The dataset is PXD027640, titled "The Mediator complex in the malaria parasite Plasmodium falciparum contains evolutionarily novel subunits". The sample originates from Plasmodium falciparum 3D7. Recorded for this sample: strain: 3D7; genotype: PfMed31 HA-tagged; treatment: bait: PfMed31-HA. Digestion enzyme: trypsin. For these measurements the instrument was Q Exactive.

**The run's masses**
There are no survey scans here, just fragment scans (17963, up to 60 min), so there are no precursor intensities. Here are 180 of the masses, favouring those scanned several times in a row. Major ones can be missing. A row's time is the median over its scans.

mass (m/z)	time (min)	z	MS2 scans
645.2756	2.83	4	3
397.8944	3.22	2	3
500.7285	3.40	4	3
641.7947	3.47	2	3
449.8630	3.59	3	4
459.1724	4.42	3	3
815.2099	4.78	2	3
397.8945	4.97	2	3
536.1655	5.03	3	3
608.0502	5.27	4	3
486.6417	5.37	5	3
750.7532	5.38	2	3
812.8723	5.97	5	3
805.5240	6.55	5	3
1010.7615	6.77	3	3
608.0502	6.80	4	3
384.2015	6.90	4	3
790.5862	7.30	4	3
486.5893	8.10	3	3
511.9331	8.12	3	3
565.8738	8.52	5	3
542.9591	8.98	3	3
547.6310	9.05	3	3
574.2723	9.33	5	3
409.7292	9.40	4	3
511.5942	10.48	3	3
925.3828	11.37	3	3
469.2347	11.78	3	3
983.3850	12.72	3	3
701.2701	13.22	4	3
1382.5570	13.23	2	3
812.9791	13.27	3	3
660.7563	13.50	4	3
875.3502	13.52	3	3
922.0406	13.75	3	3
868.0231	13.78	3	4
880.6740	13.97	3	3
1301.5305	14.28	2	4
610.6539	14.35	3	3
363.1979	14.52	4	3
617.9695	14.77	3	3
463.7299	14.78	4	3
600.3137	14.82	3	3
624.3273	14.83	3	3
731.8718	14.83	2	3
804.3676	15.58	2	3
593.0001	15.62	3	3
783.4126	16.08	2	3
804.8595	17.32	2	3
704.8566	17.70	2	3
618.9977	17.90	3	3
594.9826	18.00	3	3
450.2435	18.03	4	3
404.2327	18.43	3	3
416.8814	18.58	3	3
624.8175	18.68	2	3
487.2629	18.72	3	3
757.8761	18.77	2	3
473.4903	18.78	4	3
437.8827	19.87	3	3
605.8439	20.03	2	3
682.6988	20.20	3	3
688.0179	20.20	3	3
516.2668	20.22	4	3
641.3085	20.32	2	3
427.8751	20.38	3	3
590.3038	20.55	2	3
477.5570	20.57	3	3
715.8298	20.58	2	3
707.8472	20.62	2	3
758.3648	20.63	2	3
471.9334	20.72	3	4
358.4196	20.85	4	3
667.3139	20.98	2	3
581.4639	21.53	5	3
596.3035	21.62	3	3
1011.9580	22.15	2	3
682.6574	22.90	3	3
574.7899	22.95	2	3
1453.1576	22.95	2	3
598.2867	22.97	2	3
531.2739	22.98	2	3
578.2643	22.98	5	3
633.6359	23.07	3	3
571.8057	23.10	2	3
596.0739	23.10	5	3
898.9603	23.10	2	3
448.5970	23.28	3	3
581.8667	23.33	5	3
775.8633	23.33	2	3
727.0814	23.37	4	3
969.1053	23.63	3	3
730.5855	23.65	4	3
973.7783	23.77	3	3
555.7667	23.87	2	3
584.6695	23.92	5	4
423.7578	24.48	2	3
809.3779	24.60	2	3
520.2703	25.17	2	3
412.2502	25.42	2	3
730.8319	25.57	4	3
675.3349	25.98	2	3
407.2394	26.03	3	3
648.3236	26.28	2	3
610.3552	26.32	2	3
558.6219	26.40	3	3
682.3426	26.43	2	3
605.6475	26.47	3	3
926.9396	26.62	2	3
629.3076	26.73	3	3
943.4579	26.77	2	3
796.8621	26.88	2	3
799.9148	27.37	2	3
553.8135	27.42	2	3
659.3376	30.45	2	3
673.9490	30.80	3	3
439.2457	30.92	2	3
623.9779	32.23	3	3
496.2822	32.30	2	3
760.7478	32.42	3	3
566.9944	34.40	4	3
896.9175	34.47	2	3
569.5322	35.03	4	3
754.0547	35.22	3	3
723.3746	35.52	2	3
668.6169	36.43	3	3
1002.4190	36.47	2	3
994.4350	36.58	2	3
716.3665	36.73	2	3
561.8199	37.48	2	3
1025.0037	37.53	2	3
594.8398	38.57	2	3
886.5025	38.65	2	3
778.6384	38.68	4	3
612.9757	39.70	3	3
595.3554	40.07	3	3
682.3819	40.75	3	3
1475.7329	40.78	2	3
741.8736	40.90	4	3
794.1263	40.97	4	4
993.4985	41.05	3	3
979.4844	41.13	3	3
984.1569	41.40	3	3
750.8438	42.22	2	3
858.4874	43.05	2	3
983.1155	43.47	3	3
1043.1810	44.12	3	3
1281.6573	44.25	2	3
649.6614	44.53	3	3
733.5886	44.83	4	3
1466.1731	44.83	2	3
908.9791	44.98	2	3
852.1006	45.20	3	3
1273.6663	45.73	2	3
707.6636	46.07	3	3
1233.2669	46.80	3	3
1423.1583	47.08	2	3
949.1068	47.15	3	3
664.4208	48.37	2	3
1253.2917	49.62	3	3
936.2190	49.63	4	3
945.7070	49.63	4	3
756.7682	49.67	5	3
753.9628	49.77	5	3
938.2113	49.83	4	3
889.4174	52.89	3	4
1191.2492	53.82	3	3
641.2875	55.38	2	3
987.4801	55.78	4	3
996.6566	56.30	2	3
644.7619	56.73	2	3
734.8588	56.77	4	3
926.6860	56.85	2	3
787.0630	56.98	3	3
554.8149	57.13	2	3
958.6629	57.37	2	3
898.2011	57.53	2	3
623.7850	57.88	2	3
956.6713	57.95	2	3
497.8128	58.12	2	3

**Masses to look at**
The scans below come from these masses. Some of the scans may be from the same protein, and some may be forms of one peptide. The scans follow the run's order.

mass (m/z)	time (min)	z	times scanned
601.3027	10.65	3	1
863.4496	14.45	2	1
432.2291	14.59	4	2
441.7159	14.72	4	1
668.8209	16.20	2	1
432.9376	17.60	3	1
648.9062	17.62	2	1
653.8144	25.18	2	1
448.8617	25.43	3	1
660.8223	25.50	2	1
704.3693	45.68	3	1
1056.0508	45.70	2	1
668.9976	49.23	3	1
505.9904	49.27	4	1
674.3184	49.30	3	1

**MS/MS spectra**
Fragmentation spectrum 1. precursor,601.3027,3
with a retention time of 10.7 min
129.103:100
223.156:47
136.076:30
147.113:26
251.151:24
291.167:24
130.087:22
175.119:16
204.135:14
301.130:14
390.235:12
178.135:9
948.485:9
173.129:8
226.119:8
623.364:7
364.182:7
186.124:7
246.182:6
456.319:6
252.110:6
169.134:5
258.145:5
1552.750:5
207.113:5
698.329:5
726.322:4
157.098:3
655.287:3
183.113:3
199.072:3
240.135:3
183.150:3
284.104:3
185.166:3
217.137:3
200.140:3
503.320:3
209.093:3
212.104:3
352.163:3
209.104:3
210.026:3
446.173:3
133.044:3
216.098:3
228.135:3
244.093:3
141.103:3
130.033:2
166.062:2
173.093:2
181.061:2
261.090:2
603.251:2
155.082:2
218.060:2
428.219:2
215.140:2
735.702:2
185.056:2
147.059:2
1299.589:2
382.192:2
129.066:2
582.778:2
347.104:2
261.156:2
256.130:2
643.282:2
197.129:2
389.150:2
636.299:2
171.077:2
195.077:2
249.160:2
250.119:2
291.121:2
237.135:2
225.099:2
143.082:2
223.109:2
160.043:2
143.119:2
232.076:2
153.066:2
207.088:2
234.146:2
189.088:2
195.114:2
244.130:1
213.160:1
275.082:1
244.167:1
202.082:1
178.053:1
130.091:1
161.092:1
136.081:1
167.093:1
Interpreted peaks: {"y1+": 147.11, "y2+": 204.14, "y3+": 291.17, "y4+": 390.24, "y5+": 503.32, "y9+": 948.49, "b2+": 251.15, "b3+": 382.19, "b6+": 655.29, "b7+": 726.32, "b12+": 1299.59, "y1-H2O+": 129.10, "y1-NH3+": 130.09, "y2-H2O+": 186.12, "b3-H2O+": 364.18, "b13-NH3++": 698.33, "a2+": 223.16, "internal SGA": 216.10, "internal VSG-H2O": 226.12, "internal VSG": 244.13, "internal GC[Carbamidomethyl]E": 347.10, "internal C[Carbamidomethyl]EV": 389.15, "internal GC[Carbamidomethyl]EV": 446.17, "Imm-C(cam)": 133.04}
Proposed sequence: HIMESGAKGC[Carbamidomethyl]EVIVSGK
Probability correct: 99%
Source protein: 40S ribosomal protein S3 (PF3D7_1465900, Q8IKH8)

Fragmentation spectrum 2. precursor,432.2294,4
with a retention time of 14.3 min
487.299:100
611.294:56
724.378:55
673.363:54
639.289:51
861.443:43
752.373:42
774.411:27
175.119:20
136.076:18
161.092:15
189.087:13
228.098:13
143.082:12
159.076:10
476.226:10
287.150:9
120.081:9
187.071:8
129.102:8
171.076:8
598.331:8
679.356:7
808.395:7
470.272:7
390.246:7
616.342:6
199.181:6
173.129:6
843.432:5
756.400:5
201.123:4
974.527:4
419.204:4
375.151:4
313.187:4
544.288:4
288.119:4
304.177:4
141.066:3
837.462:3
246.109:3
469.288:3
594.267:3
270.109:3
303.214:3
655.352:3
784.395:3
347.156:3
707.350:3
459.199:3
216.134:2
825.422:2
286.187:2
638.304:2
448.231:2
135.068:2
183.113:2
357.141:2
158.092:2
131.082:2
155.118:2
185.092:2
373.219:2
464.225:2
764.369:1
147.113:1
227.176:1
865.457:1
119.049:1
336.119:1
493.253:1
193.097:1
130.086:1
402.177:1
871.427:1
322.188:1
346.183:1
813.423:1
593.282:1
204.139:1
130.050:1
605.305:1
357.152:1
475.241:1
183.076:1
Interpreted peaks: {"y1+": 175.12, "y2+": 303.21, "y3+": 390.25, "y4+": 487.30, "y5+": 616.34, "y6+": 673.36, "y7+": 774.41, "y8+": 861.44, "y9+": 974.53, "b2+": 304.18, "b3+": 419.20, "b4+": 476.23, "b5+": 639.29, "b6+": 752.37, "b7+": 865.46, "y1-NH3+": 158.09, "y2-NH3+": 286.19, "y3-NH3+": 373.22, "y4-H2O+": 469.29, "y4-NH3+": 470.27, "y5-H2O+": 598.33, "y6-H2O+": 655.35, "y7-H2O+": 756.40, "y8-H2O+": 843.43, "b2-NH3+": 287.15, "b3-NH3+": 402.18, "b4-NH3+": 459.20, "b11-H2O++": 611.29, "a4+": 448.23, "a6+": 724.38, "a7+": 837.46, "internal TG-CO": 131.08, "internal TG-H2O": 141.07, "internal TG": 159.08, "internal ST-CO": 161.09, "internal ST-H2O": 171.08, "internal IS-CO": 173.13, "internal IS-H2O": 183.11, "internal PS": 185.09, "internal GE": 187.07, "internal ST": 189.09, "internal LI-CO": 199.18, "internal IS": 201.12, "internal SK": 216.13, "internal LI": 227.18, "internal STG-H2O": 228.10, "internal STG": 246.11, "internal TGE-H2O": 270.11, "internal TGE": 288.12, "internal PSK": 313.19, "internal DGY": 336.12, "internal STGE": 375.15, "Imm-F": 120.08, "Imm-Y": 136.08}
Proposed sequence: FRDGYLISTGEPSKR
Probability correct: 99%
Source protein: 40S ribosomal protein S3 (PF3D7_1465900, Q8IKH8)

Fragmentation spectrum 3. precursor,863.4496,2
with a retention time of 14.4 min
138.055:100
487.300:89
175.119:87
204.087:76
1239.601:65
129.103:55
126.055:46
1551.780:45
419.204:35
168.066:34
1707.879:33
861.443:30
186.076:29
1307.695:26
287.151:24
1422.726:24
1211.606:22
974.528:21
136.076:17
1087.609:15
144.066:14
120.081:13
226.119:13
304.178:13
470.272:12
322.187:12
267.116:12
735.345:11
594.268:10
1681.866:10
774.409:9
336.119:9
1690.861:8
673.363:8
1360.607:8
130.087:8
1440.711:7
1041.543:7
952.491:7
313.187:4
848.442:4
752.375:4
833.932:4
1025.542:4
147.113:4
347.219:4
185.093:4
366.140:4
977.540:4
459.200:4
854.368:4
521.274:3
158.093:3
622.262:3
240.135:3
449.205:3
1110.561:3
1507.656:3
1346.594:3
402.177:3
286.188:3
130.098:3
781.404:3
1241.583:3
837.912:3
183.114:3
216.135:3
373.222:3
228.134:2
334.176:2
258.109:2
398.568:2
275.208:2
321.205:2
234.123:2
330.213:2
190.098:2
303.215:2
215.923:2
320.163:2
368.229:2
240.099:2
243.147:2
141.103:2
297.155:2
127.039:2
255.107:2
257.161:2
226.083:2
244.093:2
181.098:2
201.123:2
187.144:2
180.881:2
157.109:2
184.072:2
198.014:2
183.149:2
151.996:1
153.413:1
Same neutral mass as scan 2, at another charge and at about the same time. Shared peaks include that scan's b6+, y1+, y2+, y4+, y6+, y7+, y8+ and y9+.
Interpreted peaks: {"y1+": 175.12, "y2+": 303.22, "y4+": 487.30, "y6+": 673.36, "y7+": 774.41, "y8+": 861.44, "y9+": 974.53, "y10+": 1087.61, "y12+": 1307.70, "y13+": 1422.73, "b2+": 304.18, "b3+": 419.20, "b6+": 752.38, "b8+": 952.49, "b10+": 1110.56, "b11+": 1239.60, "b14+": 1551.78, "y1-H2O+": 157.11, "y1-NH3+": 158.09, "y2-NH3+": 286.19, "y3-NH3+": 373.22, "y4-NH3+": 470.27, "y14-NH3++": 781.40, "b2-NH3+": 287.15, "b3-NH3+": 402.18, "b4-NH3+": 459.20, "b5-NH3+": 622.26, "b6-NH3+": 735.35, "a11+": 1211.61, "internal IS-H2O": 183.11, "internal PS": 185.09, "internal IS": 201.12, "internal SK": 216.14, "internal PSK": 313.19, "internal GYL": 334.18, "internal DGY": 336.12, "internal DGYL": 449.21, "Imm-F": 120.08, "Imm-Y": 136.08}
Proposed sequence: FRDGYLISTGEPSKR
Probability correct: 99%
Source protein: 40S ribosomal protein S3 (PF3D7_1465900, Q8IKH8)

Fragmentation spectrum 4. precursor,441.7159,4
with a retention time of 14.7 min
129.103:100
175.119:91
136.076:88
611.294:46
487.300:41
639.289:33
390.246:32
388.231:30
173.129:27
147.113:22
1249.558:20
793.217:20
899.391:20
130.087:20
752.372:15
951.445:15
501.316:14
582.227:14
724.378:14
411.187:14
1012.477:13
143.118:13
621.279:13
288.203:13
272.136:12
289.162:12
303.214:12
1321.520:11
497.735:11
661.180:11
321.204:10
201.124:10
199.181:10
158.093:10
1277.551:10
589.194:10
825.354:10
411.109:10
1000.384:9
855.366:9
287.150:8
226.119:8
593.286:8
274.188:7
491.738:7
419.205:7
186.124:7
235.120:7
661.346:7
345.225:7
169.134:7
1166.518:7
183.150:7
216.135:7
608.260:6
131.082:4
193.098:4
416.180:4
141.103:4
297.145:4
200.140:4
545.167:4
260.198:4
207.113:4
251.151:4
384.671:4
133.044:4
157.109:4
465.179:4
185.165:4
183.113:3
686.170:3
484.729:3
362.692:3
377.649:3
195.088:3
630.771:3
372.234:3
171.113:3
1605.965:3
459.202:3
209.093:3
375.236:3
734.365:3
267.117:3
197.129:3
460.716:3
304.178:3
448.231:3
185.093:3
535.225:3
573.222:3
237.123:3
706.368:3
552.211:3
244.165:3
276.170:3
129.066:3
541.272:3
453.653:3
Relative to scan 2, the neutral mass is about 37.95 Da heavier. Recurring here: scan 2's b2+, b3+, b5+, b6+, y1+, y2+, y3+ and y4+. Shifted by that mass: that scan's y8+ to 899.39, y9+ to 1012.48.
Interpreted peaks: {"y1+": 175.12, "y2+": 303.21, "y3+": 390.25, "y4+": 487.30, "y8+": 899.39, "y9+": 1012.48, "b2+": 304.18, "b3+": 419.21, "b5+": 639.29, "b6+": 752.37, "b11+": 1277.55, "y1-H2O+": 157.11, "y1-NH3+": 158.09, "y3-H2O+": 372.23, "y9-H2O++": 497.74, "b2-NH3+": 287.15, "b4-NH3+": 459.20, "b5-H2O+": 621.28, "b6-H2O+": 734.37, "b11-NH3++": 630.77, "a5+": 611.29, "a6+": 724.38, "a11+": 1249.56, "Imm-Y": 136.08}
Proposed sequence: FRDGYLISTGEPSKR and a calcium ion in place of two protons (+37.947 Da), position not fixed by the fragments
Probability correct: 90%
Source protein: 40S ribosomal protein S3 (PF3D7_1465900, Q8IKH8)

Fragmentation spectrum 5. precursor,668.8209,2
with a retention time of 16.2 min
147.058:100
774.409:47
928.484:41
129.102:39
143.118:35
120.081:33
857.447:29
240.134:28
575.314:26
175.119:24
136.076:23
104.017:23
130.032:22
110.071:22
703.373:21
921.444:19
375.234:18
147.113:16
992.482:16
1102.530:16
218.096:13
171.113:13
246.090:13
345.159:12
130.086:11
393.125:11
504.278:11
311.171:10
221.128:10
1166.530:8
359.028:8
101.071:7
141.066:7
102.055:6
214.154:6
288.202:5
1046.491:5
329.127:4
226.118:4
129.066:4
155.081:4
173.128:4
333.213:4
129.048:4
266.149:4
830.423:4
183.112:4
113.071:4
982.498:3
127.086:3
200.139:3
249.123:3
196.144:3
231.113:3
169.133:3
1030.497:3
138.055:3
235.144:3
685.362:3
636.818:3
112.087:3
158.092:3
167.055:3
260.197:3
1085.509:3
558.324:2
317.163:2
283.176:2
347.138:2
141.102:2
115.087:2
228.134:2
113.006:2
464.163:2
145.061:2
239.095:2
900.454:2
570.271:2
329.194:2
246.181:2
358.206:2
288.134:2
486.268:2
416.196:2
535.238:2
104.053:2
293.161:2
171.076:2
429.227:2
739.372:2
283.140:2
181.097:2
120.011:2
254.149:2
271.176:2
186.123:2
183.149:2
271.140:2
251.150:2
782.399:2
Interpreted peaks: {"y1+": 175.12, "y2+": 288.20, "y3+": 375.23, "y4+": 504.28, "y5+": 575.31, "y6+": 703.37, "y7+": 774.41, "y8+": 921.44, "y9+": 992.48, "y10+": 1166.53, "b2+": 171.11, "b3+": 345.16, "b4+": 416.20, "y1-NH3+": 158.09, "y2-NH3+": 271.18, "y3-NH3+": 358.21, "y4-H2O+": 486.27, "y6-H2O+": 685.36, "y8-CH4SO+": 857.45, "y9-CH4SO+": 928.48, "y10-CH4SO+": 1102.53, "b6-CH4SO+": 570.27, "a2+": 143.12, "a3+": 317.16, "precursor-CH4SO++": 636.82, "internal AQA": 271.14, "internal M[Oxidation]AQ": 347.14, "internal C[Propionamide]AM[Oxidation]": 393.13, "internal C[Propionamide]AM[Oxidation]A": 464.16, "Imm-Q": 101.07, "Imm-E": 102.06, "Imm-M": 104.05, "Imm-R-NH3": 112.09}
Proposed sequence: GLC[Propionamide]AM[Oxidation]AQAESLR
Probability correct: 90%
Source protein: 40S ribosomal protein S3 (PF3D7_1465900, Q8IKH8)

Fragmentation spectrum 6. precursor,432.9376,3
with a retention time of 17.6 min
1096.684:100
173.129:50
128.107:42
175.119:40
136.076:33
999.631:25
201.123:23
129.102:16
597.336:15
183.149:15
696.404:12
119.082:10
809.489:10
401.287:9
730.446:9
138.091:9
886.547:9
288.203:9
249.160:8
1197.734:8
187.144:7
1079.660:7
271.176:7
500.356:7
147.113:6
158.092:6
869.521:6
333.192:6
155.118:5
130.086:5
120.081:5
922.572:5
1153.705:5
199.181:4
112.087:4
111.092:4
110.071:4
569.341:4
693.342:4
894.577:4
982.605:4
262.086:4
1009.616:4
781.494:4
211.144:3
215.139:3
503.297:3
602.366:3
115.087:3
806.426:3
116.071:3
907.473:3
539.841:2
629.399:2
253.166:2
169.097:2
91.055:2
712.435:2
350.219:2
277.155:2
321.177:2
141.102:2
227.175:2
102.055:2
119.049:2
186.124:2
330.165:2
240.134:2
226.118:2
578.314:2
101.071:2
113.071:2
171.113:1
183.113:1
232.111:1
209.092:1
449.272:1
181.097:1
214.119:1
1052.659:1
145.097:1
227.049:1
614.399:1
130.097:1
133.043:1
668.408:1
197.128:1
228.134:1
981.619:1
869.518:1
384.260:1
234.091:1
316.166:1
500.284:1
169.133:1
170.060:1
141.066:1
Interpreted peaks: {"y1+": 175.12, "y2+": 288.20, "y3+": 401.29, "y4+": 500.36, "y5+": 629.40, "y6+": 730.45, "y7+": 886.55, "y8+": 999.63, "y9+": 1096.68, "y10+": 1197.73, "b2+": 201.12, "b6+": 668.41, "y1-NH3+": 158.09, "y2-NH3+": 271.18, "y3-NH3+": 384.26, "y6-H2O+": 712.44, "y7-NH3+": 869.52, "y8-H2O+": 981.62, "y8-NH3+": 982.61, "y9-NH3+": 1079.66, "y9-H2O++": 539.84, "b2-H2O+": 183.11, "a2+": 173.13, "internal PI-CO": 183.15, "internal II-CO": 199.18, "internal PI": 211.14, "internal II": 227.18, "internal TEV": 330.17, "internal IRTE": 500.28, "internal PIRTE": 597.34, "internal PIRTEV": 696.40, "Imm-E": 102.06, "Imm-R-NH3": 112.09}
Proposed sequence: VTPIRTEVIIR
Probability correct: 99%
Source protein: 40S ribosomal protein S3 (PF3D7_1465900, Q8IKH8)

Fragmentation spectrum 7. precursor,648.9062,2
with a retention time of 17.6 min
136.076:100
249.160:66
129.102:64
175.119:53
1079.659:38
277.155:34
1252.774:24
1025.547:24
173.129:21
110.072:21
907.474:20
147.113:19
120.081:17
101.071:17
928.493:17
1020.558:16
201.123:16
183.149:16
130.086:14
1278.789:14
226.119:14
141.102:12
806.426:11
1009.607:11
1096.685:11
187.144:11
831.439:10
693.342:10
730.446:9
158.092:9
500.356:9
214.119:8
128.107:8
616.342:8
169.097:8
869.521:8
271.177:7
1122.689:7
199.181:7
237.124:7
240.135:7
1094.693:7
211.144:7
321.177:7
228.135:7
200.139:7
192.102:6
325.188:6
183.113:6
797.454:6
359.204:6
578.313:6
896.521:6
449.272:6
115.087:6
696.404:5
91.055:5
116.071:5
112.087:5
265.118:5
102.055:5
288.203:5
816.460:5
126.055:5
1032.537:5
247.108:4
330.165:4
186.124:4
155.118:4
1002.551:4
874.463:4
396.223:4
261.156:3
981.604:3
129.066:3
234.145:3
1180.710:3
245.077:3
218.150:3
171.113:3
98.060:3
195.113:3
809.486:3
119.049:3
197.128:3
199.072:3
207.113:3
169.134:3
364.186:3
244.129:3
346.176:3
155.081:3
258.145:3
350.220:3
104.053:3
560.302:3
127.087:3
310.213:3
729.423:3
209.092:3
Same neutral mass as scan 6, in a different charge state and at about the same time. Recurring here: that scan's b2+, y1+, y2+, y4+, y6+ and y9+.
Interpreted peaks: {"y1+": 175.12, "y2+": 288.20, "y4+": 500.36, "y6+": 730.45, "y9+": 1096.69, "b2+": 201.12, "b7+": 797.45, "b8+": 896.52, "b9+": 1009.61, "b10+": 1122.69, "y1-NH3+": 158.09, "y2-NH3+": 271.18, "y7-NH3+": 869.52, "y9-NH3+": 1079.66, "y10-NH3+": 1180.71, "b2-H2O+": 183.11, "a2+": 173.13, "a9+": 981.60, "a10+": 1094.69, "internal TEV": 330.17, "internal PIRTEV": 696.40, "Imm-E": 102.06, "Imm-R-NH3": 112.09}
Proposed sequence: VTPIRTEVIIR
Probability correct: 99%
Source protein: 40S ribosomal protein S3 (PF3D7_1465900, Q8IKH8)

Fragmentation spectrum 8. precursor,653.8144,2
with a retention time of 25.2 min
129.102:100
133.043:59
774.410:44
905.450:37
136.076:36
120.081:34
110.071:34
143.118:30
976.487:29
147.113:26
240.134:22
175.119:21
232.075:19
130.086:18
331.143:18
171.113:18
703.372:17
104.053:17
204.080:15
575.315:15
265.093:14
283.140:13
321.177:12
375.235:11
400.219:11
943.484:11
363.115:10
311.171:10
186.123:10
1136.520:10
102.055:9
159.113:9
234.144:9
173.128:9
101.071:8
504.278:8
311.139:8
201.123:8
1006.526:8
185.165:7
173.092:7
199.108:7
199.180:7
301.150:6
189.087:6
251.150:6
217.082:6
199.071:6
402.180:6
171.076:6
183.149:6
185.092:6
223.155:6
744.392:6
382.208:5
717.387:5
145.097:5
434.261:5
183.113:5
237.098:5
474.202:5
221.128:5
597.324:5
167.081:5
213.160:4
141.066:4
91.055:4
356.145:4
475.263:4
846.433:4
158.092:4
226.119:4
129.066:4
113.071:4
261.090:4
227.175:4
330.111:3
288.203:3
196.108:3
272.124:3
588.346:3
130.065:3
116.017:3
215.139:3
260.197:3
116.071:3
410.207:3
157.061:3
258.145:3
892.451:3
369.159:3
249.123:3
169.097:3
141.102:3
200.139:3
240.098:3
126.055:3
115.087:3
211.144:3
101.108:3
Against scan 5, this peptide measures about 30.01 Da lighter. Shared peaks include that scan's b2+, y1+, y2+, y3+, y4+, y5+, y6+ and y7+. Moved by the same mass: scan 5's y10+ to 1136.52.
Interpreted peaks: {"y1+": 175.12, "y2+": 288.20, "y3+": 375.24, "y4+": 504.28, "y5+": 575.32, "y6+": 703.37, "y7+": 774.41, "y8+": 905.45, "y9+": 976.49, "y10+": 1136.52, "b2+": 171.11, "b3+": 331.14, "b4+": 402.18, "y1-NH3+": 158.09, "a2+": 143.12, "internal C[Carbamidomethyl]AM": 363.12, "Imm-Q": 101.07, "Imm-E": 102.06, "Imm-M": 104.05, "Imm-C(cam)": 133.04}
Proposed sequence: GLC[Carbamidomethyl]AMAQAESLR
Probability correct: 99%
Source protein: 40S ribosomal protein S3 (PF3D7_1465900, Q8IKH8)

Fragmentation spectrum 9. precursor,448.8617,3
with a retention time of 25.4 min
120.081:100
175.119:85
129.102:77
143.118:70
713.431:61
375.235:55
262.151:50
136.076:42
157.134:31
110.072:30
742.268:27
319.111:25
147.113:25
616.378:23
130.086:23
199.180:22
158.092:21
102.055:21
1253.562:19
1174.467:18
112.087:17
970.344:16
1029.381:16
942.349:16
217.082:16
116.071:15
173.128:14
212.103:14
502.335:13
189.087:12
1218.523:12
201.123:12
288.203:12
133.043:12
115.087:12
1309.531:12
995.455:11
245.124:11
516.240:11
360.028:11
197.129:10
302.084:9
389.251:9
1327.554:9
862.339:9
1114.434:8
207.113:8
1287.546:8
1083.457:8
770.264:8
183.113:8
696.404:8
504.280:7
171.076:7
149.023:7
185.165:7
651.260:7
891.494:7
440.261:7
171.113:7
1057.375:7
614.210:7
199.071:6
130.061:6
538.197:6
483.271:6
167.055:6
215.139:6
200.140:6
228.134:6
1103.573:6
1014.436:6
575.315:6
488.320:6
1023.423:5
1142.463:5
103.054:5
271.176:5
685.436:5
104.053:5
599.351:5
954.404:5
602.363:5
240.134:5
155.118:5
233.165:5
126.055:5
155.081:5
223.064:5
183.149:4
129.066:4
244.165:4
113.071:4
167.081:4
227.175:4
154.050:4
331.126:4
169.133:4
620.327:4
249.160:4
Interpreted peaks: -
Proposed sequence: unassigned

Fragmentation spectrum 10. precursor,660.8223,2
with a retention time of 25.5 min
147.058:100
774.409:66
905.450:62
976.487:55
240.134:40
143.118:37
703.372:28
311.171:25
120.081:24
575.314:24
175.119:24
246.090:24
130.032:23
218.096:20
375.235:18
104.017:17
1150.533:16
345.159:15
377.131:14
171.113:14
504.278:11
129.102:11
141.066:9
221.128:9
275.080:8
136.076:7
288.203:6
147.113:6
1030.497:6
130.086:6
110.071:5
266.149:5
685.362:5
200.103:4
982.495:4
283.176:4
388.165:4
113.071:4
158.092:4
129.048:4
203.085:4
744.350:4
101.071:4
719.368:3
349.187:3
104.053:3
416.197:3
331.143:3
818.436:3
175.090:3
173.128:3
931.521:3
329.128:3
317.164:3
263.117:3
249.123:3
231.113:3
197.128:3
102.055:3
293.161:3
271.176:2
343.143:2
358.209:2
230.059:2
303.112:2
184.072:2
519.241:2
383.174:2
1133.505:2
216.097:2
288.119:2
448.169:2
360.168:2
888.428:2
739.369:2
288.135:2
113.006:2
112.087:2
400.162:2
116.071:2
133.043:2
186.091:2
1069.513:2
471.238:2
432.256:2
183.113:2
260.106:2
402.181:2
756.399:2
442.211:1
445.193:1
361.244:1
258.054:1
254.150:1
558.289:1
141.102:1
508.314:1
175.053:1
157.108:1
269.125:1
Against scan 8, the neutral mass is about 14.02 Da heavier. Shared peaks include that scan's y2+, y3+, y4+, y5+, y6+, y7+, y8+ and y9+. Moved by the same mass: scan 8's b3+ to 345.16, b4+ to 416.20, y10+ to 1150.53.
Interpreted peaks: {"y1+": 175.12, "y2+": 288.20, "y3+": 375.24, "y4+": 504.28, "y5+": 575.31, "y6+": 703.37, "y7+": 774.41, "y8+": 905.45, "y9+": 976.49, "y10+": 1150.53, "b2+": 171.11, "b3+": 345.16, "b4+": 416.20, "y1-H2O+": 157.11, "y1-NH3+": 158.09, "y2-NH3+": 271.18, "y3-NH3+": 358.21, "y5-NH3+": 558.29, "y6-H2O+": 685.36, "y7-H2O+": 756.40, "y8-NH3+": 888.43, "y10-NH3+": 1133.51, "a2+": 143.12, "a3+": 317.16, "internal AM-CO": 175.09, "internal AQ": 200.10, "internal AM": 203.09, "internal C[Propionamide]A-CO": 218.10, "internal C[Propionamide]A": 246.09, "internal AES": 288.12, "internal LC[Propionamide]": 288.14, "internal MAQ": 331.14, "internal C[Propionamide]AM": 377.13, "internal AMAQ": 402.18, "internal C[Propionamide]AMA": 448.17, "Imm-Q": 101.07, "Imm-E": 102.06, "Imm-M": 104.05, "Imm-R-NH3": 112.09}
Proposed sequence: GLC[Propionamide]AMAQAESLR
Probability correct: 90%
Source protein: 40S ribosomal protein S3 (PF3D7_1465900, Q8IKH8)

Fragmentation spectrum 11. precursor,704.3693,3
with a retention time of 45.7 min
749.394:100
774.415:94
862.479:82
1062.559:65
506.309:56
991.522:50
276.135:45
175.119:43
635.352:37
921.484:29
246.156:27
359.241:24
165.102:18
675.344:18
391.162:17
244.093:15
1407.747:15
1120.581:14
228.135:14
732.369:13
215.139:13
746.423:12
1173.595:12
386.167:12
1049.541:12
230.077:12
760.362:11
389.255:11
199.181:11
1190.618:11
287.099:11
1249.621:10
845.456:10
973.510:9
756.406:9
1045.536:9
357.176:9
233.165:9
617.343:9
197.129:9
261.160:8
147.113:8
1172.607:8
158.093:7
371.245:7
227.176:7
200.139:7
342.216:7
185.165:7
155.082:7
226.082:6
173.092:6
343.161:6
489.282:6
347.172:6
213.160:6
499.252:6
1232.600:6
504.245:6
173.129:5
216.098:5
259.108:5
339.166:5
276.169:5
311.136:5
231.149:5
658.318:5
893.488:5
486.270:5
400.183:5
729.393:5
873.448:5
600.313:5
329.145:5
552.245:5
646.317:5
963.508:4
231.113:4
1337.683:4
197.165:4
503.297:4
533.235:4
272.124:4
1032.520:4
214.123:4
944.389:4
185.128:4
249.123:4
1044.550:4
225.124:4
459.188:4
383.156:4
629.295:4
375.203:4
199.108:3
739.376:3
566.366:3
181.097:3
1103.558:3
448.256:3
Interpreted peaks: {"y1+": 175.12, "y2+": 246.16, "y3+": 359.24, "y4+": 506.31, "y5+": 635.35, "y6+": 749.39, "y6++": 375.20, "y7+": 862.48, "y8+": 991.52, "y9+": 1062.56, "y10+": 1190.62, "y11+": 1337.68, "b2+": 276.17, "b3+": 389.26, "b4+": 503.30, "b6+": 675.34, "b7+": 774.42, "b8+": 921.48, "b9+": 1049.54, "b10+": 1120.58, "b11+": 1249.62, "y1-NH3+": 158.09, "y3-NH3+": 342.22, "y4-NH3+": 489.28, "y5-H2O+": 617.34, "y6-NH3+": 732.37, "y7-NH3+": 845.46, "y8-H2O+": 973.51, "y9-H2O+": 1044.55, "y9-NH3+": 1045.54, "y10-H2O+": 1172.61, "y10-NH3+": 1173.60, "b3-H2O+": 371.25, "b4-NH3+": 486.27, "b5-H2O+": 600.31, "b6-NH3+": 658.32, "b7-H2O+": 756.41, "b9-NH3+": 1032.52, "b10-NH3+": 1103.56, "b11-NH3+": 1232.60, "a7+": 746.42, "a8+": 893.49, "internal LA": 185.13, "internal IN-CO": 200.14, "internal NE-CO": 216.10, "internal NE-H2O": 226.08, "internal IN": 228.14, "internal ND": 230.08, "internal FI-CO": 233.17, "internal NE": 244.09, "internal FI": 261.16, "internal DGV": 272.12, "internal FQ": 276.14, "internal NDG": 287.10, "internal QAE-H2O": 311.14, "internal QAE": 329.15, "internal ELN-H2O": 339.17, "internal IND": 343.16, "internal FQA": 347.17, "internal ELN": 357.18, "internal NDGV": 386.17, "internal NEF": 391.16, "internal INDG": 400.18, "internal LNEF": 504.25}
Proposed sequence: KFINDGVFQAELNEFLAR
Probability correct: 99%
Source protein: 40S ribosomal protein S3 (PF3D7_1465900, Q8IKH8)

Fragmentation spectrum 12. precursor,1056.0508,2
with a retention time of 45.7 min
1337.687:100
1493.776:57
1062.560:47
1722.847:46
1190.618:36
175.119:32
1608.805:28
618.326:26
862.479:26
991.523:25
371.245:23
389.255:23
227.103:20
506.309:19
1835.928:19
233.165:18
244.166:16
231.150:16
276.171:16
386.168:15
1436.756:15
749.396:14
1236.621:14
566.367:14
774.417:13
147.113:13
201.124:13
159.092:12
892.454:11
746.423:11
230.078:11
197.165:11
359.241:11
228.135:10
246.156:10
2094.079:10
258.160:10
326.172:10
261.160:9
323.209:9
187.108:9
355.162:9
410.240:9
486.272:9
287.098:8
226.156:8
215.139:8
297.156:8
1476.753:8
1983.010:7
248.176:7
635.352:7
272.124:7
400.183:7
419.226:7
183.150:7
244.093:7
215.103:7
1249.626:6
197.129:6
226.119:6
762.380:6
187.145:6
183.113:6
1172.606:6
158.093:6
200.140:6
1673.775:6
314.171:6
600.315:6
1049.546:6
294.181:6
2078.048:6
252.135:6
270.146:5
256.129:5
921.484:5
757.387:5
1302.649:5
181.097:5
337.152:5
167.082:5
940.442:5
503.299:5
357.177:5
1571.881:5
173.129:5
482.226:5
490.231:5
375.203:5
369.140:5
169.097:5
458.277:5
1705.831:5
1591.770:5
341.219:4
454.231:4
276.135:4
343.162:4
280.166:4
The same neutral mass as scan 11, in a different charge state and at about the same time. Recurring here: that scan's y4+, y5+, y6+, y7+, y8+, y9+, y10+ and y11+.
Interpreted peaks: {"y1+": 175.12, "y2+": 246.16, "y3+": 359.24, "y4+": 506.31, "y5+": 635.35, "y6+": 749.40, "y7+": 862.48, "y8+": 991.52, "y9+": 1062.56, "y10+": 1190.62, "y11+": 1337.69, "y12+": 1436.76, "y13+": 1493.78, "y14+": 1608.81, "y15+": 1722.85, "y16+": 1835.93, "y17+": 1983.01, "b2+": 276.17, "b3+": 389.26, "b4+": 503.30, "b5+": 618.33, "b7+": 774.42, "b8+": 921.48, "b9+": 1049.55, "b11+": 1249.63, "b13+": 1476.75, "y1-NH3+": 158.09, "y10-H2O+": 1172.61, "y14-NH3+": 1591.77, "y15-NH3+": 1705.83, "b2-H2O+": 258.16, "b3-H2O+": 371.25, "b4-NH3+": 486.27, "b5-H2O+": 600.32, "b7-NH3+": 757.39, "a2+": 248.18, "a7+": 746.42, "internal IN-CO": 200.14, "internal IN": 228.14, "internal ND": 230.08, "internal FI-CO": 233.17, "internal NE": 244.09, "internal FI": 261.16, "internal DGV": 272.12, "internal FQ": 276.14, "internal NDG": 287.10, "internal AEL": 314.17, "internal IND": 343.16, "internal ELN": 357.18, "internal FIN": 375.20, "internal NDGV": 386.17, "internal INDG": 400.18, "internal FIND": 490.23}
Proposed sequence: KFINDGVFQAELNEFLAR
Probability correct: 99%
Source protein: 40S ribosomal protein S3 (PF3D7_1465900, Q8IKH8)

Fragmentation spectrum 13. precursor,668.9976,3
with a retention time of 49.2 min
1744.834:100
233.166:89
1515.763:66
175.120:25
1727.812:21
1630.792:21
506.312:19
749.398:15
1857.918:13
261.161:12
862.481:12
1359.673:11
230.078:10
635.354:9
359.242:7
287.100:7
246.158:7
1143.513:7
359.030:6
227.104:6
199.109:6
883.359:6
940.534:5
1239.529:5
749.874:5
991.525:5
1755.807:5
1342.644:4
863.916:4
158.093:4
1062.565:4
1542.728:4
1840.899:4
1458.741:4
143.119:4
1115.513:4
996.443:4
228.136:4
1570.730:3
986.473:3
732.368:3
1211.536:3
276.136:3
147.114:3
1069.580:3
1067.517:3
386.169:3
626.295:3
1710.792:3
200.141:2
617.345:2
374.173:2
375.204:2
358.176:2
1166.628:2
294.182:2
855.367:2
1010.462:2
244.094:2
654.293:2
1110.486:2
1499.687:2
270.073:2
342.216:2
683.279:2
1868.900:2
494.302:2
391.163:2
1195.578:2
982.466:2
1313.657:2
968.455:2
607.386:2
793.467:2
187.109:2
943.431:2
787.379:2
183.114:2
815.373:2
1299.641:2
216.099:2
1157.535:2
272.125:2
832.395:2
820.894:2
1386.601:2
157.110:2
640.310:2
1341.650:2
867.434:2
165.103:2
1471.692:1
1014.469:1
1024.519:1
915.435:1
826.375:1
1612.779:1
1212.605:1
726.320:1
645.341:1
Interpreted peaks: -
Proposed sequence: unidentified

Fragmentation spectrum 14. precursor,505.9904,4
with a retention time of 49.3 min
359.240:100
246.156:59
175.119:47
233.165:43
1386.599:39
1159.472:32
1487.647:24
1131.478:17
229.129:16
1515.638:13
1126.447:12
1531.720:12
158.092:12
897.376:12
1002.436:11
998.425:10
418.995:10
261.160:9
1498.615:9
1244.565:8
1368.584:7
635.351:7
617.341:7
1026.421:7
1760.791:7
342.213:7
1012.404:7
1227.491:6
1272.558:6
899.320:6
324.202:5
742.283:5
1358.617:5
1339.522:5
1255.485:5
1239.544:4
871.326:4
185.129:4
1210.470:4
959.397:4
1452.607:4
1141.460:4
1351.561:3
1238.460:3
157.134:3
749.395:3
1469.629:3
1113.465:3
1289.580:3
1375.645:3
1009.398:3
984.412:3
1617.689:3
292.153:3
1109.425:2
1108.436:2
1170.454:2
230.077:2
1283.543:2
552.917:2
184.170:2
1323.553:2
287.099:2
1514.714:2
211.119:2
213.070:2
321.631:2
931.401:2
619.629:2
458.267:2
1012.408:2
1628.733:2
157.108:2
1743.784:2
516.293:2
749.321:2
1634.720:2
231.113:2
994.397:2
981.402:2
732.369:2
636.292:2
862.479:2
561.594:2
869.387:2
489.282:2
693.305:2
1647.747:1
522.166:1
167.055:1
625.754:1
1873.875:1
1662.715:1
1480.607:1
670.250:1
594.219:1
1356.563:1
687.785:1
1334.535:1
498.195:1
Against scan 11, the neutral mass is about 90.15 Da lighter. Recurring here: scan 11's y1+, y2+, y3+, y5+, y6+ and y7+. Moved by the same mass: that scan's b11+ to 1159.47 (b10+ here).
Interpreted peaks: {"y1+": 175.12, "y2+": 246.16, "y3+": 359.24, "y5+": 635.35, "y6+": 749.40, "y7+": 862.48, "y13+": 1531.72, "y15+": 1760.79, "y16+": 1873.88, "b2+": 261.16, "b10+": 1159.47, "b11+": 1272.56, "b12+": 1386.60, "b13+": 1515.64, "b14+": 1662.72, "y1-H2O+": 157.11, "y1-NH3+": 158.09, "y2-NH3+": 229.13, "y3-NH3+": 342.21, "y4-NH3+": 489.28, "y5-H2O+": 617.34, "y6-NH3+": 732.37, "y11-NH3+": 1358.62, "y14-H2O+": 1628.73, "b10-H2O+": 1141.46, "b12-H2O+": 1368.58, "b13-NH3+": 1498.62, "a2+": 233.17, "a10+": 1131.48, "a11+": 1244.57, "a13+": 1487.65, "a14+": 1634.72, "internal LA-CO": 157.13, "internal LA": 185.13, "internal ND": 230.08, "internal NDG": 287.10}
Proposed sequence: FINDGVFQAELNEFLAR, carrying a calcium ion in place of two protons (+37.947 Da) at an undetermined site
Probability correct: 90%
Source protein: 40S ribosomal protein S3 (PF3D7_1465900, Q8IKH8)

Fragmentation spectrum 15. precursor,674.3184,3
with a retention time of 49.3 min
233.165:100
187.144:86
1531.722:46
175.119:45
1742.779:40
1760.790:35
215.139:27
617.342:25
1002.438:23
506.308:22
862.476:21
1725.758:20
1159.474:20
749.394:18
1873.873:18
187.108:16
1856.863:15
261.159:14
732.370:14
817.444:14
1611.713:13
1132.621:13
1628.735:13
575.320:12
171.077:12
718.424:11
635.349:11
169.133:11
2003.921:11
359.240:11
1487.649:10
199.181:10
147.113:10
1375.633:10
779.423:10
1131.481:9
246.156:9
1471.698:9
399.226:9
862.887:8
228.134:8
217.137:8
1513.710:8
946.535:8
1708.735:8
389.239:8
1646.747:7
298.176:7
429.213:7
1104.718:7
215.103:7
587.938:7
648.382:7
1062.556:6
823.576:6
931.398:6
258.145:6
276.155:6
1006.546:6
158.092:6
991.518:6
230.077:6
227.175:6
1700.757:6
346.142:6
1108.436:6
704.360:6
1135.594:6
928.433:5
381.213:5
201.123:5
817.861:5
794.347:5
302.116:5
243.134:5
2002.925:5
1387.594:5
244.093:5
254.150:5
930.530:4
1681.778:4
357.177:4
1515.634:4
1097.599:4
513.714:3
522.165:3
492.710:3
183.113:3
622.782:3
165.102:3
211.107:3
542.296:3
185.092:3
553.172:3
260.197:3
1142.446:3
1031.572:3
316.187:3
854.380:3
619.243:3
Interpreted peaks: -
Proposed sequence: no reliable match

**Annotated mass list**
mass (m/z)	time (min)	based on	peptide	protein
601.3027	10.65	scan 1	HIMESGAKGC[Carbamidomethyl]EVIVSGK	40S ribosomal protein S3 (Q8IKH8)
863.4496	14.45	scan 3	FRDGYLISTGEPSKR	40S ribosomal protein S3 (Q8IKH8)
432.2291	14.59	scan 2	FRDGYLISTGEPSKR	40S ribosomal protein S3 (Q8IKH8)
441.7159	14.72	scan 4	FRDGYLISTGEPSKR, carrying a calcium ion in place of two protons (+37.947 Da) at an undetermined site	40S ribosomal protein S3 (Q8IKH8)
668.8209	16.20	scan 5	GLC[Propionamide]AM[Oxidation]AQAESLR	40S ribosomal protein S3 (Q8IKH8)
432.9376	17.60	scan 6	VTPIRTEVIIR	40S ribosomal protein S3 (Q8IKH8)
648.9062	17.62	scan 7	VTPIRTEVIIR	40S ribosomal protein S3 (Q8IKH8)
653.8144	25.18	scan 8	GLC[Carbamidomethyl]AMAQAESLR	40S ribosomal protein S3 (Q8IKH8)
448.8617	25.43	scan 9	unknown	-
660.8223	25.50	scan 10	GLC[Propionamide]AMAQAESLR	40S ribosomal protein S3 (Q8IKH8)
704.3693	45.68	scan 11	KFINDGVFQAELNEFLAR	40S ribosomal protein S3 (Q8IKH8)
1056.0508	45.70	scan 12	KFINDGVFQAELNEFLAR	40S ribosomal protein S3 (Q8IKH8)
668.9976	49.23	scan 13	unknown	-
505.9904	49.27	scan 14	FINDGVFQAELNEFLAR + a calcium ion in place of two protons (+37.947 Da) (site open)	40S ribosomal protein S3 (Q8IKH8)
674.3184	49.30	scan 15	unknown	-

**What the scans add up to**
- Scans 1, 2, 3, 4, 5, 6, 7, 8, 10, 11, 12 and 14: 6 peptides of 40S ribosomal protein S3 (PF3D7_1465900, Q8IKH8). These scans cover residues 10-27, 41-51, 96-107, 126-142 and 153-167 of its 221 residues.